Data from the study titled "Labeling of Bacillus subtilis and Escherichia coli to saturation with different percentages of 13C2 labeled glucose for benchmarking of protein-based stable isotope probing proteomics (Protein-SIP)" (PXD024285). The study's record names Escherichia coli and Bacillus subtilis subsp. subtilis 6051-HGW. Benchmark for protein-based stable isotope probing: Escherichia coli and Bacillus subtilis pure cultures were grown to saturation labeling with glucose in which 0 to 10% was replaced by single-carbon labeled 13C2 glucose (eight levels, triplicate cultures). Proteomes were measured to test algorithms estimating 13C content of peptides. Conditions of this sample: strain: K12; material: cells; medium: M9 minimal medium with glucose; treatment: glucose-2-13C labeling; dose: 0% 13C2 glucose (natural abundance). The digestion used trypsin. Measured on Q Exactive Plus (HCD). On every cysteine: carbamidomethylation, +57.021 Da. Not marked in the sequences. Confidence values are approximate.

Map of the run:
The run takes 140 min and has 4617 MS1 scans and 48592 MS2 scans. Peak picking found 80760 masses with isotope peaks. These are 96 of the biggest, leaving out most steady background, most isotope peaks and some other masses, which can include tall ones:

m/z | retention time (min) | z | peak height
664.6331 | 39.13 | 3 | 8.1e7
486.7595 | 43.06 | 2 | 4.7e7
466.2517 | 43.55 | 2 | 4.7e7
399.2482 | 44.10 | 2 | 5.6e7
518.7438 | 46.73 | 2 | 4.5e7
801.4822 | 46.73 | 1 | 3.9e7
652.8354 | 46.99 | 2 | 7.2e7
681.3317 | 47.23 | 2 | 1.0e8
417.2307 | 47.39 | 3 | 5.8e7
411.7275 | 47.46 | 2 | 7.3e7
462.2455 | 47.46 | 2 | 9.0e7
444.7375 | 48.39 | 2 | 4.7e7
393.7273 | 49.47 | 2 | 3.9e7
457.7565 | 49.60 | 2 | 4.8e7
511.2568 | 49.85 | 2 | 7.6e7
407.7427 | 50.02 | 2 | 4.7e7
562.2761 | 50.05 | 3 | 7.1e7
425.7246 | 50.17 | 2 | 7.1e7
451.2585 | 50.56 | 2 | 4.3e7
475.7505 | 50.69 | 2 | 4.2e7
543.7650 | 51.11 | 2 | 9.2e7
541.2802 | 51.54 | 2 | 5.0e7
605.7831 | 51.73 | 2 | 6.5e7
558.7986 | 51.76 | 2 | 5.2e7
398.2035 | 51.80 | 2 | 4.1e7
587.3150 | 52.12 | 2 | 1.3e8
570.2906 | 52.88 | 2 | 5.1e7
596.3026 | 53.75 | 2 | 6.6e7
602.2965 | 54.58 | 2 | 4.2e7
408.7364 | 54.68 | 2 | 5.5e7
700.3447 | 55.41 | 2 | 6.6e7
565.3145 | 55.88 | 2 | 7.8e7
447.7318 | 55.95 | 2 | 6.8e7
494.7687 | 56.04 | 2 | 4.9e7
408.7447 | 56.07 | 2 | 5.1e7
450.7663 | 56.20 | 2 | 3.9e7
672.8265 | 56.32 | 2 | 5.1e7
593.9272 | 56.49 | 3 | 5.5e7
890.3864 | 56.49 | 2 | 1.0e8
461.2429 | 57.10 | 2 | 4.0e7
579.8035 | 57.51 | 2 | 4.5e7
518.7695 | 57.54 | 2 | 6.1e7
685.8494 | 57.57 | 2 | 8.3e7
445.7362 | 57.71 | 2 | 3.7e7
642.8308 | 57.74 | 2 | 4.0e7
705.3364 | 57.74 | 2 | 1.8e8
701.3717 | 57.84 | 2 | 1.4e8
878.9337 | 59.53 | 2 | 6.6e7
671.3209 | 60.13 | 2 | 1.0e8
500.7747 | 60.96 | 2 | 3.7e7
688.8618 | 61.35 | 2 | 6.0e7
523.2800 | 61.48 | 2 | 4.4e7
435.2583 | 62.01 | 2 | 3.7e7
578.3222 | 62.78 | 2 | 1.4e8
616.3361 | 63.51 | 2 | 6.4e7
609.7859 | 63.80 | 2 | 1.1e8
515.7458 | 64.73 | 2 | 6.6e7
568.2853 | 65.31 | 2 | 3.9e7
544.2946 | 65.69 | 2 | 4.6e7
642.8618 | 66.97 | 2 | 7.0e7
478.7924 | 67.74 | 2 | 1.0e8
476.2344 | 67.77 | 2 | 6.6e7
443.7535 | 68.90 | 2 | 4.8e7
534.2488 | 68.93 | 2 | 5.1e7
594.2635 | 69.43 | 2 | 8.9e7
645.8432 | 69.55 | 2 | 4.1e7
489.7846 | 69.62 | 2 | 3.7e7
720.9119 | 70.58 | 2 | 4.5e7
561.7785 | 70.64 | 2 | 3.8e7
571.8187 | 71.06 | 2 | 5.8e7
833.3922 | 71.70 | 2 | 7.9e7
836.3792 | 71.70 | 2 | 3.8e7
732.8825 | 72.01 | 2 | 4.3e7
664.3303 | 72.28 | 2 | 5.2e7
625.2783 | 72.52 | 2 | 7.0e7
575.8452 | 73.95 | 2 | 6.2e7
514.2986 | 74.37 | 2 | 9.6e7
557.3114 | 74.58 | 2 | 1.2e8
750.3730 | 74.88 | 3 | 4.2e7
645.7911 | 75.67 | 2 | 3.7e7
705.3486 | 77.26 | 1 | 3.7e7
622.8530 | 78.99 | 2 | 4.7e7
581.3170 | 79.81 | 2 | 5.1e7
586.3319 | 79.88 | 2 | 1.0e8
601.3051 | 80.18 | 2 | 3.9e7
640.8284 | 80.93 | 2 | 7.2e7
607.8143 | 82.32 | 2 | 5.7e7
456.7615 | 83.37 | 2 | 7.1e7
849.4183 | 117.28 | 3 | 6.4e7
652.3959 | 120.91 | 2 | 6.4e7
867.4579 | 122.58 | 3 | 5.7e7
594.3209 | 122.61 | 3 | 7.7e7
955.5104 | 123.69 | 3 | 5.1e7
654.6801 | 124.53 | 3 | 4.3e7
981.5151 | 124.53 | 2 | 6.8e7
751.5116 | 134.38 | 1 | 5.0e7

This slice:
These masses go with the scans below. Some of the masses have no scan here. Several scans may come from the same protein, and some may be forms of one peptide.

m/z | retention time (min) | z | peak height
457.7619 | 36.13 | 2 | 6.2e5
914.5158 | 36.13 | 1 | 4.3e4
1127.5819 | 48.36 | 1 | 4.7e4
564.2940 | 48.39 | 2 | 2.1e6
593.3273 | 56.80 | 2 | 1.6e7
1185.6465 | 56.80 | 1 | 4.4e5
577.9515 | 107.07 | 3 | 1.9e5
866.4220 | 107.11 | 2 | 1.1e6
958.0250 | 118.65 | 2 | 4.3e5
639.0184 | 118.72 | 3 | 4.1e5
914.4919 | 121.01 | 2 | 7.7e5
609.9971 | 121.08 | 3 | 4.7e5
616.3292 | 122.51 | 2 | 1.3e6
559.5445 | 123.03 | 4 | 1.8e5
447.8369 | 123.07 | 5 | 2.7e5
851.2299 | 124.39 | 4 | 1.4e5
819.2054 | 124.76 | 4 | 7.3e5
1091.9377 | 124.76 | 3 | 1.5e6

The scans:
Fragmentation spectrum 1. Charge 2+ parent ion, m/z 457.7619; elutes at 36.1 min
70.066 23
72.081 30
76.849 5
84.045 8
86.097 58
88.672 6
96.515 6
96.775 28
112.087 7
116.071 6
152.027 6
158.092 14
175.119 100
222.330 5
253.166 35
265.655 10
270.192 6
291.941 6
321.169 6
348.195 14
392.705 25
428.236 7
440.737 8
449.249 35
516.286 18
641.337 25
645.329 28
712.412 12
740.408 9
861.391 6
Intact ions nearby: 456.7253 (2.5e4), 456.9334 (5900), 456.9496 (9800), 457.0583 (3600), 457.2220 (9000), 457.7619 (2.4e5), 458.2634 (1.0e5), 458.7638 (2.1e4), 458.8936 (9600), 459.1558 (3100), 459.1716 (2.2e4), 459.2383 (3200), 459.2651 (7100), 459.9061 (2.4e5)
Peptide: LRENQVR
Match probability: 0.98
Alternatives: none in contention
Fragment annotation: y1+ = 175.119; y4+ = 516.286; y5+ = 645.329; b2+ = 270.192; b5+ = 641.337; b5++ = 321.169; b6+ = 740.408; y1-NH3+ = 158.092; y6-NH3++ = 392.705; b2-NH3+ = 253.166; a6+ = 712.412; prec-NH3++ = 449.249; immonium V = 72.081; immonium E-H2O = 84.045; immonium L/I = 86.097; immonium R-NH3 = 112.087

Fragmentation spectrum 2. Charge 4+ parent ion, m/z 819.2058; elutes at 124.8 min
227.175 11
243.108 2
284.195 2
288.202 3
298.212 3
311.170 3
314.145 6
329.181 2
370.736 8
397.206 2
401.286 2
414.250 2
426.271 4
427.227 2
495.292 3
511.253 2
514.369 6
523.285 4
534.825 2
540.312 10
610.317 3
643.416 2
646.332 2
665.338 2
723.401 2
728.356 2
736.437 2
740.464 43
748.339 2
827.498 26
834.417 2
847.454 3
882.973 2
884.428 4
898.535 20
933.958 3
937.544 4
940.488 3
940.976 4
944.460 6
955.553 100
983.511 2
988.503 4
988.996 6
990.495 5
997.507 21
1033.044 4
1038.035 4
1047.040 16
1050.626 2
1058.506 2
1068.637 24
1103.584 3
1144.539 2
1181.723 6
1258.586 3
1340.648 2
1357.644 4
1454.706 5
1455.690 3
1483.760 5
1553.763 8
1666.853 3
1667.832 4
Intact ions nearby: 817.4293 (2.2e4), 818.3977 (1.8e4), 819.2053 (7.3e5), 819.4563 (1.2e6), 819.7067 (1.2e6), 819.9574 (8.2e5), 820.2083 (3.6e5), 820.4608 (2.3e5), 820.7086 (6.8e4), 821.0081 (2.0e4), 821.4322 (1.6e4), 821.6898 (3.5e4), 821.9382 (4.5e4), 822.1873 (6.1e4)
Peptide: LIAQNPVSYNFHVPLADGGVLLGASPELLLR
Match probability: 0.99
Alternatives: none in contention
Fragment annotation: y2+ = 288.202; y3+ = 401.286; y4+ = 514.369; y5+ = 643.416; y6+ = 740.464; y6++ = 370.736; y7+ = 827.498; y7++ = 414.250; y8+ = 898.535; y9+ = 955.553; y10+ = 1068.637; y10++ = 534.825; y11+ = 1181.723; b2+ = 227.175; b3+ = 298.212; b4+ = 426.271; b5+ = 540.312; b7+ = 736.437; b13+ = 1483.760; b15++ = 847.454; b16++ = 882.973; b17++ = 940.488; b19++ = 997.507; b20++ = 1047.040; b21++ = 1103.584; y9-H2O+ = 937.544; y10-H2O+ = 1050.626; b5-NH3+ = 523.285; b19-H2O++ = 988.503; b19-NH3++ = 988.996; b20-H2O++ = 1038.035; internal QN = 243.108; internal LLG = 284.195; internal NPV = 311.170; internal AQN = 314.145; internal LGAS = 329.181; internal PLAD = 397.206; internal IAQN = 427.227; internal PLADGG = 511.253

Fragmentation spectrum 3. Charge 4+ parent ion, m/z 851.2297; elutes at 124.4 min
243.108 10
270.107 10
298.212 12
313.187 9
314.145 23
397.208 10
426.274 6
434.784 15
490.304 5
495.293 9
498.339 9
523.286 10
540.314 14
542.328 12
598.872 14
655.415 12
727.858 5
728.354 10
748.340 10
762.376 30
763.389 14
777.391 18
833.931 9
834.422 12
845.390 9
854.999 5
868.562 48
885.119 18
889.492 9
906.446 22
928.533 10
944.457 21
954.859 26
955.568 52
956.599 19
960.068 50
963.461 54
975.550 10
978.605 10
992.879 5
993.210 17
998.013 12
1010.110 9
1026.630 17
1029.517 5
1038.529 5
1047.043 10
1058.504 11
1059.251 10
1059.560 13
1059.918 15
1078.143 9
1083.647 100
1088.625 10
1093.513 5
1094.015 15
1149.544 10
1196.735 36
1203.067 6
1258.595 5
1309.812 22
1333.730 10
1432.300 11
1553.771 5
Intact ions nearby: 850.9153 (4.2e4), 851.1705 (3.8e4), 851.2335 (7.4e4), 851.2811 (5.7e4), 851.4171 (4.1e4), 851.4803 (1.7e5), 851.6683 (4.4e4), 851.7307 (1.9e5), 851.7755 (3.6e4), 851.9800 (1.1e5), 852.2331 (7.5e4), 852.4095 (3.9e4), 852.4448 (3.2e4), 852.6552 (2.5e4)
Against scan 2, the neutral mass is about 128.10 Da heavier. Shared peaks include that scan's b3+, b4+, b5+ and b20++. Moved by the same mass, divided by the ion's charge: scan 2's y6+ to 868.562 (y7+ here), y6++ to 434.784 (y7++ here), y8+ to 1026.630 (y9+ here), y9+ to 1083.647 (y10+ here), y10+ to 1196.735 (y11+ here).
Peptide: LIAQNPVSYNFHVPLADGGVLLGASPELLLRK
Match probability: 0.90
Alternatives: none in contention
Fragment annotation: y7+ = 868.562; y7++ = 434.784; y9+ = 1026.630; y10+ = 1083.647; y10++ = 542.328; y11+ = 1196.735; y11++ = 598.872; y12+ = 1309.812; y12++ = 655.415; y17++ = 854.999; y19++ = 960.068; y21++ = 1078.143; y25++ = 1333.730; y25+++ = 889.492; y27+++ = 954.859; y28+++ = 992.879; y30+++ = 1059.251; b3+ = 298.212; b4+ = 426.274; b5+ = 540.314; b20++ = 1047.043; b5-NH3+ = 523.286; b20-NH3++ = 1038.529; internal QN = 243.108; internal IAQ = 313.187; internal AQN = 314.145; internal PLAD = 397.208; y28+++ iso1 = 993.210

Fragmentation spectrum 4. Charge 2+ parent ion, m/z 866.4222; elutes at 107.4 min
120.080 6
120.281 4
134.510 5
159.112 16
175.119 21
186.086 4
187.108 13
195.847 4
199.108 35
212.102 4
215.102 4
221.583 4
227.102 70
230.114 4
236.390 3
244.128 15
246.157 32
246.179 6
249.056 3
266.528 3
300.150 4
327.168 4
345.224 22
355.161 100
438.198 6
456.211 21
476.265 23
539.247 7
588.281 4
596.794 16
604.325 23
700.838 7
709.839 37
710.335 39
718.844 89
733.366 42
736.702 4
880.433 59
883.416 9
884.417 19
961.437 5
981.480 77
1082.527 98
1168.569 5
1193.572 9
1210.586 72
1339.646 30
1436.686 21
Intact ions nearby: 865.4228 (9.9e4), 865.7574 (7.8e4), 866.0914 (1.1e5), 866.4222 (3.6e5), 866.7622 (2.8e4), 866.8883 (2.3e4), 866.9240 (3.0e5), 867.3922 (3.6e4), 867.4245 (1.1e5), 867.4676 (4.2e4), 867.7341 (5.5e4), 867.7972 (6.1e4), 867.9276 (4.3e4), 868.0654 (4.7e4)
Peptide: [-17.0265]-QAIPEQTTFEQMVAR
Match probability: 0.99
Alternatives: none in contention
Fragment annotation: y1+ = 175.119; y2+ = 246.157; y3+ = 345.224; y4+ = 476.265; y5+ = 604.325; y6+ = 733.366; y7+ = 880.433; y8+ = 981.480; y9+ = 1082.527; y10+ = 1210.586; y12+ = 1436.686; y12++ = 718.844; y10-H2O++ = 596.794; y12-H2O++ = 709.839; y12-NH3++ = 710.335; internal PE-CO = 199.108; internal QT-H2O = 212.102; internal PE = 227.102; internal QT = 230.114; internal PEQ = 355.161; internal PEQT = 456.211; immonium F = 120.080

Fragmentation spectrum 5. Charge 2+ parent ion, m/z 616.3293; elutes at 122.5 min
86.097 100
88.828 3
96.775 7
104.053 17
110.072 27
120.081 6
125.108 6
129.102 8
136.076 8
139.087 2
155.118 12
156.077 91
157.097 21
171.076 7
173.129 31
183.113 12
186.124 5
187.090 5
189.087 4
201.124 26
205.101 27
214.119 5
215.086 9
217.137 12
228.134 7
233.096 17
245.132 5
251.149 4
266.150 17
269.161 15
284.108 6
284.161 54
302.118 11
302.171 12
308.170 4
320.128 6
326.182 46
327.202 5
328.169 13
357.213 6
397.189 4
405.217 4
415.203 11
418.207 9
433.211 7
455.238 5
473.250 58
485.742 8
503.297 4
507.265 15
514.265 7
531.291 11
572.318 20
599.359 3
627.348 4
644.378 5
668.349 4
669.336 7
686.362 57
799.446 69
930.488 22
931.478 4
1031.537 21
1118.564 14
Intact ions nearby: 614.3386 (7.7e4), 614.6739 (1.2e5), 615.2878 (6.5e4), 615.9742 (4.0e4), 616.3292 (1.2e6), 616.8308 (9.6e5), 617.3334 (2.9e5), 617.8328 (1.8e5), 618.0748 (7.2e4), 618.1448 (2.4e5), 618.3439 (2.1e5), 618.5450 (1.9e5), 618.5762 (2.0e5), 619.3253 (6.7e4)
Peptide: LSTMLNVFGLH
Match probability: 0.99
Alternatives: none in contention
Fragment annotation: y1+ = 156.077; y2+ = 269.161; y3+ = 326.182; y4+ = 473.250; y5+ = 572.318; y6+ = 686.362; y7+ = 799.446; y8+ = 930.488; y9+ = 1031.537; y10+ = 1118.564; b2+ = 201.124; b3+ = 302.171; b4+ = 433.211; y2-H2O+ = 251.149; y3-H2O+ = 308.170; y4-H2O+ = 455.238; y6-NH3+ = 669.336; y9-H2O++ = 507.265; b2-H2O+ = 183.113; b3-H2O+ = 284.161; b4-H2O+ = 415.203; a2+ = 173.129; a4+ = 405.217; internal ST-H2O = 171.076; internal NV-CO = 186.124; internal ST = 189.087; internal TM-CO = 205.101; internal NV = 214.119; internal TM-H2O = 215.086; internal ML-CO = 217.137; internal LN = 228.134; internal TM = 233.096; internal ML = 245.132; internal STM-H2O = 302.118; internal STM = 320.128; internal LNV = 327.202; internal NVFG = 418.207; immonium L/I = 86.097; immonium M = 104.053; immonium H = 110.072; immonium F = 120.081

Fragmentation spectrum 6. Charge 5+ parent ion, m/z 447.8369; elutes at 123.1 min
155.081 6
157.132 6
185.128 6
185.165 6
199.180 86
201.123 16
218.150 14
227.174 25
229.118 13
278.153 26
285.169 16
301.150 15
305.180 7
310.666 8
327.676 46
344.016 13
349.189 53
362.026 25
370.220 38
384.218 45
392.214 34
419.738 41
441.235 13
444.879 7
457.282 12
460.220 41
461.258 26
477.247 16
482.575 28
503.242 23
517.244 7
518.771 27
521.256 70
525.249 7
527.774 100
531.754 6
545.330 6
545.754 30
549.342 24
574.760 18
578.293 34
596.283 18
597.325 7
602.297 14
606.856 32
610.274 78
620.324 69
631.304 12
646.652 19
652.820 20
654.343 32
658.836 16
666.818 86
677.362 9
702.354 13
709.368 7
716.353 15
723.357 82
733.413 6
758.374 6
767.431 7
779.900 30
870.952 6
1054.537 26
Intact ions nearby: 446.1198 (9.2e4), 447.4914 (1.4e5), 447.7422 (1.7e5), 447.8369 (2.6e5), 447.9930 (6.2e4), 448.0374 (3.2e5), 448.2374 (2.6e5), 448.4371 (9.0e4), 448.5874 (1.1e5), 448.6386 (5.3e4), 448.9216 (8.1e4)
Peptide: LLASEKDRHEHELVTQAMK
Match probability: 0.99
Alternatives: none in contention
Fragment annotation: y2+ = 278.153; y3+ = 349.189; y4+ = 477.247; y5+ = 578.293; y6+ = 677.362; y16+++ = 646.652; b2+ = 227.174; b11++ = 658.836; b12++ = 723.357; b12+++ = 482.575; b13++ = 779.900; y4-NH3+ = 460.220; y11-H2O++ = 652.820; b15-H2O++ = 870.952; a2+ = 199.180; internal TQA = 301.150

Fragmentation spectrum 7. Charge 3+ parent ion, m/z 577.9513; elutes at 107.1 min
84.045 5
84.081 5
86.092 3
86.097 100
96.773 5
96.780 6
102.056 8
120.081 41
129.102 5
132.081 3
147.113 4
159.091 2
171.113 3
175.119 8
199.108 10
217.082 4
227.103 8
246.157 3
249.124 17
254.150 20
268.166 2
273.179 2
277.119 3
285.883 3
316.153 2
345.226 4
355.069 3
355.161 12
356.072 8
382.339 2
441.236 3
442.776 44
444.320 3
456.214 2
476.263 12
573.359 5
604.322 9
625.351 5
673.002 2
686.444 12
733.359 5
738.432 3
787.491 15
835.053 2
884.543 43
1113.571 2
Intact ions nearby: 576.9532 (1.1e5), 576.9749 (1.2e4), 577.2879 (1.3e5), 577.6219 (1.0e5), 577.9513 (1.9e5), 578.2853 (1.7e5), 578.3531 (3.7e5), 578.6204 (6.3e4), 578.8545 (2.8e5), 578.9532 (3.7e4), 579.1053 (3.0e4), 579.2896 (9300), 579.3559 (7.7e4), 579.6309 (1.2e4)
Same neutral mass as scan 4, at another charge and at about the same time. The peaks in common include that scan's y1+, y2+, y3+, y4+, y5+ and y6+.
Peptide: [-17.0265]-QAIPEQTTFEQMVAR
Match probability: 0.90
Alternatives: none in contention
Fragment annotation: y1+ = 175.119; y2+ = 246.157; y3+ = 345.226; y4+ = 476.263; y5+ = 604.322; y6+ = 733.359; a1+ = 84.045; a3+ = 268.166; internal VA = 171.113; internal PE-CO = 199.108; internal PE = 227.103; internal TF = 249.124; internal FE = 277.119; internal PEQ = 355.161; immonium L/I = 86.097; immonium E = 102.056; immonium F = 120.081
Likely co-fragmented peptide: ASLPTIELALK/2 at m/z 578.35, with y1+ = 147.113; y4+ = 444.320; y5+ = 573.359; y6+ = 686.444; y7+ = 787.491; y8+ = 884.543

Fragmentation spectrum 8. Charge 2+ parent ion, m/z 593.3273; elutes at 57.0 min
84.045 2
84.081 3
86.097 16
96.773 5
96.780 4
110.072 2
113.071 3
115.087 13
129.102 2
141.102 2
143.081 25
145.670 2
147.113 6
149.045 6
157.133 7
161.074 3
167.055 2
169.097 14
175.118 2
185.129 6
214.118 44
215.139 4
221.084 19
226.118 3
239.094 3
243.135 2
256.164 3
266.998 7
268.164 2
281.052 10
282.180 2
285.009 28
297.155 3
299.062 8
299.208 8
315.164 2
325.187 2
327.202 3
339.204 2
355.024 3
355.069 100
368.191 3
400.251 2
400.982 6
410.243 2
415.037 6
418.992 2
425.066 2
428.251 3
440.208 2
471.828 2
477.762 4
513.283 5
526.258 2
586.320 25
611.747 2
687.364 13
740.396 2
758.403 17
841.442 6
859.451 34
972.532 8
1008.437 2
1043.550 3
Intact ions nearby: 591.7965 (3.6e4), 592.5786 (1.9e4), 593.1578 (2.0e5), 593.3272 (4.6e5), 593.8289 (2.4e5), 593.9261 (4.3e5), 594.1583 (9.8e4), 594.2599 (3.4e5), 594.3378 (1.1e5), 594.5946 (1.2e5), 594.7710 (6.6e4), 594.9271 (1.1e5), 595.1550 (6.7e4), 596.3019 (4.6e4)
Peptide: AAALTATPQVDK
Match probability: 0.99
Alternatives: none in contention
Fragment annotation: y1+ = 147.113; y5+ = 586.320; y6+ = 687.364; y7+ = 758.403; y8+ = 859.451; y9+ = 972.532; b2+ = 143.081; b3+ = 214.118; b4+ = 327.202; b5+ = 428.251; y1-H2O+ = 129.102; y7-H2O+ = 740.396; y8-H2O+ = 841.442; y9-H2O++ = 477.762; y10-H2O++ = 513.283; b5-H2O+ = 410.243; a2+ = 115.087; a4+ = 299.208; internal AL-CO = 157.133; internal AL = 185.129; internal LT = 215.139; internal PQ = 226.118; internal AAL = 256.164; internal PQV = 325.187; immonium Q-NH3 = 84.045; immonium K-NH3 = 84.081; immonium L/I = 86.097

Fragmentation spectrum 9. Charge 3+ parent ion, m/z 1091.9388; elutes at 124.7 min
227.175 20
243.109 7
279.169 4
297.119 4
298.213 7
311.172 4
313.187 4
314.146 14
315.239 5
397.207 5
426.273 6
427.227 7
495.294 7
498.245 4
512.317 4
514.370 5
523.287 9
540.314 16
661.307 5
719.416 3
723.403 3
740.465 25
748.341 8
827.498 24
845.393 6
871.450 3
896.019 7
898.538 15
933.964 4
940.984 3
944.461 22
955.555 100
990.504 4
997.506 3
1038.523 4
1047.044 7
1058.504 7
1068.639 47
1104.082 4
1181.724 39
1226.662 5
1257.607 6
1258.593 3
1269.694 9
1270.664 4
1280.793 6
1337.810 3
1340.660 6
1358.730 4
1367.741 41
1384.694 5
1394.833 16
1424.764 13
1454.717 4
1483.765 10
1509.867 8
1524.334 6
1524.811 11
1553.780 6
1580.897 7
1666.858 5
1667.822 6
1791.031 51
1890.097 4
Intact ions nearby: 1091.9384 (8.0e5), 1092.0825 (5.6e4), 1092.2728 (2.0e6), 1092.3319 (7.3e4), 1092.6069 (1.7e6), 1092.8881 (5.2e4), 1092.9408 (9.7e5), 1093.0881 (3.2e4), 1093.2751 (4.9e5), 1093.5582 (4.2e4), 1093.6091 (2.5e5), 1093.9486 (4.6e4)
The same neutral mass as scan 2, at another charge and at about the same time. The peaks in common include scan 2's b20++, y4+, y6+, y7+, y8+, y9+, y10+ and y11+.
Peptide: LIAQNPVSYNFHVPLADGGVLLGASPELLLR
Match probability: 0.99
Alternatives: none in contention
Fragment annotation: y4+ = 514.370; y6+ = 740.465; y7+ = 827.498; y8+ = 898.538; y9+ = 955.555; y10+ = 1068.639; y11+ = 1181.724; y12+ = 1280.793; y13+ = 1337.810; y14+ = 1394.833; y15+ = 1509.867; y16+ = 1580.897; y18+ = 1791.031; y18++ = 896.019; y19+ = 1890.097; y24++ = 1269.694; y26++ = 1367.741; y27++ = 1424.764; b2+ = 227.175; b3+ = 298.213; b4+ = 426.273; b5+ = 540.314; b12+ = 1384.694; b13+ = 1483.765; b19++ = 997.506; b20++ = 1047.044; y26-H2O++ = 1358.730; b5-NH3+ = 523.287; b20-NH3++ = 1038.523; a5+ = 512.317; internal QN = 243.109; internal NPV = 311.172; internal IAQ = 313.187; internal AQN = 314.146; internal PLAD = 397.207; internal IAQN = 427.227; internal NFHV = 498.245

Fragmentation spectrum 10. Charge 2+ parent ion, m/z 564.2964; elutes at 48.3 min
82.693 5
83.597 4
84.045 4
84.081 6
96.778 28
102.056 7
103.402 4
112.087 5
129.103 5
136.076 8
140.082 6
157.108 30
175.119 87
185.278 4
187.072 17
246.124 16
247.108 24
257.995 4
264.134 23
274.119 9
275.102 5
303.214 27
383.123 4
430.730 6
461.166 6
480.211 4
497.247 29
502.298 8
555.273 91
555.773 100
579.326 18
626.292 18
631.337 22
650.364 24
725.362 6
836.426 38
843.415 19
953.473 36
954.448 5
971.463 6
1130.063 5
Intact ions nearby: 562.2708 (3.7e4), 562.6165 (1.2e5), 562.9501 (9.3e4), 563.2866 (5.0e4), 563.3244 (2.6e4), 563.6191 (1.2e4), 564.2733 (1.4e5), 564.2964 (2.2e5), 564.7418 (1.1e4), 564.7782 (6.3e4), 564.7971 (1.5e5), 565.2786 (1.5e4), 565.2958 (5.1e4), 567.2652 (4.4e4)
Peptide: RQPDEVLDR
Match probability: 0.99
Alternatives: none in contention
Fragment annotation: y1+ = 175.119; y4+ = 502.298; y5+ = 631.337; y7+ = 843.415; y8+ = 971.463; b4+ = 497.247; b5+ = 626.292; b6+ = 725.362; b8+ = 953.473; y1-H2O+ = 157.108; y8-NH3+ = 954.448; prec-NH3++ = 555.773; immonium E-H2O = 84.045; immonium E = 102.056; immonium R-NH3 = 112.087

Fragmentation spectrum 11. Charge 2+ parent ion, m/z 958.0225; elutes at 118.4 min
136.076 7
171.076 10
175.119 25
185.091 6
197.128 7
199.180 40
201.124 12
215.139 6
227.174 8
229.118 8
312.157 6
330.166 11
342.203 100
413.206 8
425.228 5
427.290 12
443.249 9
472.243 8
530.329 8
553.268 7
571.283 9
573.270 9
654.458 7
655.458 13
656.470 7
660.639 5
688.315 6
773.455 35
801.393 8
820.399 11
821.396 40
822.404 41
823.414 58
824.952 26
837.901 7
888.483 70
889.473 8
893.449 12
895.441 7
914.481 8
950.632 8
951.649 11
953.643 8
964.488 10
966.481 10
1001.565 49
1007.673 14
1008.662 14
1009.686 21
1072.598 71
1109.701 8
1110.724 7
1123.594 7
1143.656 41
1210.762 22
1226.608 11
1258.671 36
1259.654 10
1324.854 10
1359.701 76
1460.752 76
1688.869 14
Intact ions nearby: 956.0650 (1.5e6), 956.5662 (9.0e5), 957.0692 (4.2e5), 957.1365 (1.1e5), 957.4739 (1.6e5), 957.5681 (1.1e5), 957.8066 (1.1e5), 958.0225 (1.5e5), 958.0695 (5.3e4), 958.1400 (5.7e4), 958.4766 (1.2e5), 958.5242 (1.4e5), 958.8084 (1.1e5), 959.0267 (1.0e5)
Peptide: LIDITTDAAIDSGVLLER
Match probability: 0.99
Alternatives: none in contention
Fragment annotation: y1+ = 175.119; y4+ = 530.329; y7+ = 773.455; y8+ = 888.483; y9+ = 1001.565; y10+ = 1072.598; y11+ = 1143.656; y12+ = 1258.671; y13+ = 1359.701; y14+ = 1460.752; y16+ = 1688.869; b2+ = 227.174; b3+ = 342.203; b9+ = 914.481; a2+ = 199.180; internal IT-H2O = 197.128; internal ID-CO = 201.124; internal IT = 215.139; internal ID = 229.118; internal DIT-H2O = 312.157; internal DIT = 330.166; internal IDIT = 443.249

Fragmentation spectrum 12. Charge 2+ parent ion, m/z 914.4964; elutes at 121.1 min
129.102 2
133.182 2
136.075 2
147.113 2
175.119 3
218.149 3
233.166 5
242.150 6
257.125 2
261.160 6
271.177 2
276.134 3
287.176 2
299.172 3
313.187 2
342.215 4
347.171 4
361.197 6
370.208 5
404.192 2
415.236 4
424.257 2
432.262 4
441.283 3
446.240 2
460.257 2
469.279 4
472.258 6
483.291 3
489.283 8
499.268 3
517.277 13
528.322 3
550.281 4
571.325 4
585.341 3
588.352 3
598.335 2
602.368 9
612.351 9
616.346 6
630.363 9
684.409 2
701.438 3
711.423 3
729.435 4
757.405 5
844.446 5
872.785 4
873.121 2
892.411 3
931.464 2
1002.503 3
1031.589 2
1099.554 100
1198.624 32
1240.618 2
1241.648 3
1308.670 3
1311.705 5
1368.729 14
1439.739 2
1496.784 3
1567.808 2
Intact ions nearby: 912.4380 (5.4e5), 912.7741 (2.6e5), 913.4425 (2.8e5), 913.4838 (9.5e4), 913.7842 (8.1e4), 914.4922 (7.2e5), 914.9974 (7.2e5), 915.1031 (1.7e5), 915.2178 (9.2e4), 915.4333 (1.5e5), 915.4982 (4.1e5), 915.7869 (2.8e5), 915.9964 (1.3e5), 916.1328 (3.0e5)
Peptide: LFAGAGIVPASSPLGEWR
Match probability: 0.90
Alternatives: none in contention
Fragment annotation: y1+ = 175.119; y2+ = 361.197; y6+ = 757.405; y8+ = 931.464; y9+ = 1002.503; y10+ = 1099.554; y10++ = 550.281; y11+ = 1198.624; y12+ = 1311.705; y13+ = 1368.729; y15+ = 1496.784; y16+ = 1567.808; b2+ = 261.160; b5+ = 460.257; b6+ = 517.277; b7+ = 630.363; b8+ = 729.435; b6-H2O+ = 499.268; b7-H2O+ = 612.351; b8-H2O+ = 711.423; a2+ = 233.166; a5+ = 432.262; a6+ = 489.283; a7+ = 602.368; a8+ = 701.438; internal AGI = 242.150; internal AGAG = 257.125; internal FAG = 276.134; internal GAGI = 299.172; internal FAGA = 347.171

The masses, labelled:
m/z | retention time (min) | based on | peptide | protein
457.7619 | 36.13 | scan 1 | LRENQVR | entC
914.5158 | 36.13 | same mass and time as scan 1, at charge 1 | LRENQVR | entC
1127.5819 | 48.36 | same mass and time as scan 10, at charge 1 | RQPDEVLDR | entC
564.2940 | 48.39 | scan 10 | RQPDEVLDR | entC
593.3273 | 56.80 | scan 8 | AAALTATPQVDK | entC
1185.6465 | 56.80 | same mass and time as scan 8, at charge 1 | AAALTATPQVDK | entC
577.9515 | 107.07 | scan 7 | [-17.0265]-QAIPEQTTFEQMVAR | entC
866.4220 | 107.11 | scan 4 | [-17.0265]-QAIPEQTTFEQMVAR | entC
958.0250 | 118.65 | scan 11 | LIDITTDAAIDSGVLLER | entC
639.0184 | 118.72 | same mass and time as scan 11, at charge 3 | LIDITTDAAIDSGVLLER | entC
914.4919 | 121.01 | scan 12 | LFAGAGIVPASSPLGEWR | entC
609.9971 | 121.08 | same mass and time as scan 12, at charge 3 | LFAGAGIVPASSPLGEWR | entC
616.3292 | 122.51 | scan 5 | LSTMLNVFGLH | entC
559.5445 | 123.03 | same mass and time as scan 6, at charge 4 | LLASEKDRHEHELVTQAMK | entC
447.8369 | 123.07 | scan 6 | LLASEKDRHEHELVTQAMK | entC
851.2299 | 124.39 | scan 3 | LIAQNPVSYNFHVPLADGGVLLGASPELLLRK | entC
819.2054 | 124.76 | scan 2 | LIAQNPVSYNFHVPLADGGVLLGASPELLLR | entC
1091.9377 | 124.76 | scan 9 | LIAQNPVSYNFHVPLADGGVLLGASPELLLR | entC

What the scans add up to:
- Scans 1, 2, 3, 4, 5, 6, 7, 8, 9, 10, 11 and 12: 10 peptides of Isochorismate synthase EntC (entC, P0AEJ3). These scans cover residues 121-147, 153-202, 218-226, 232-250, 351-375 and 381-391 of its 391 residues.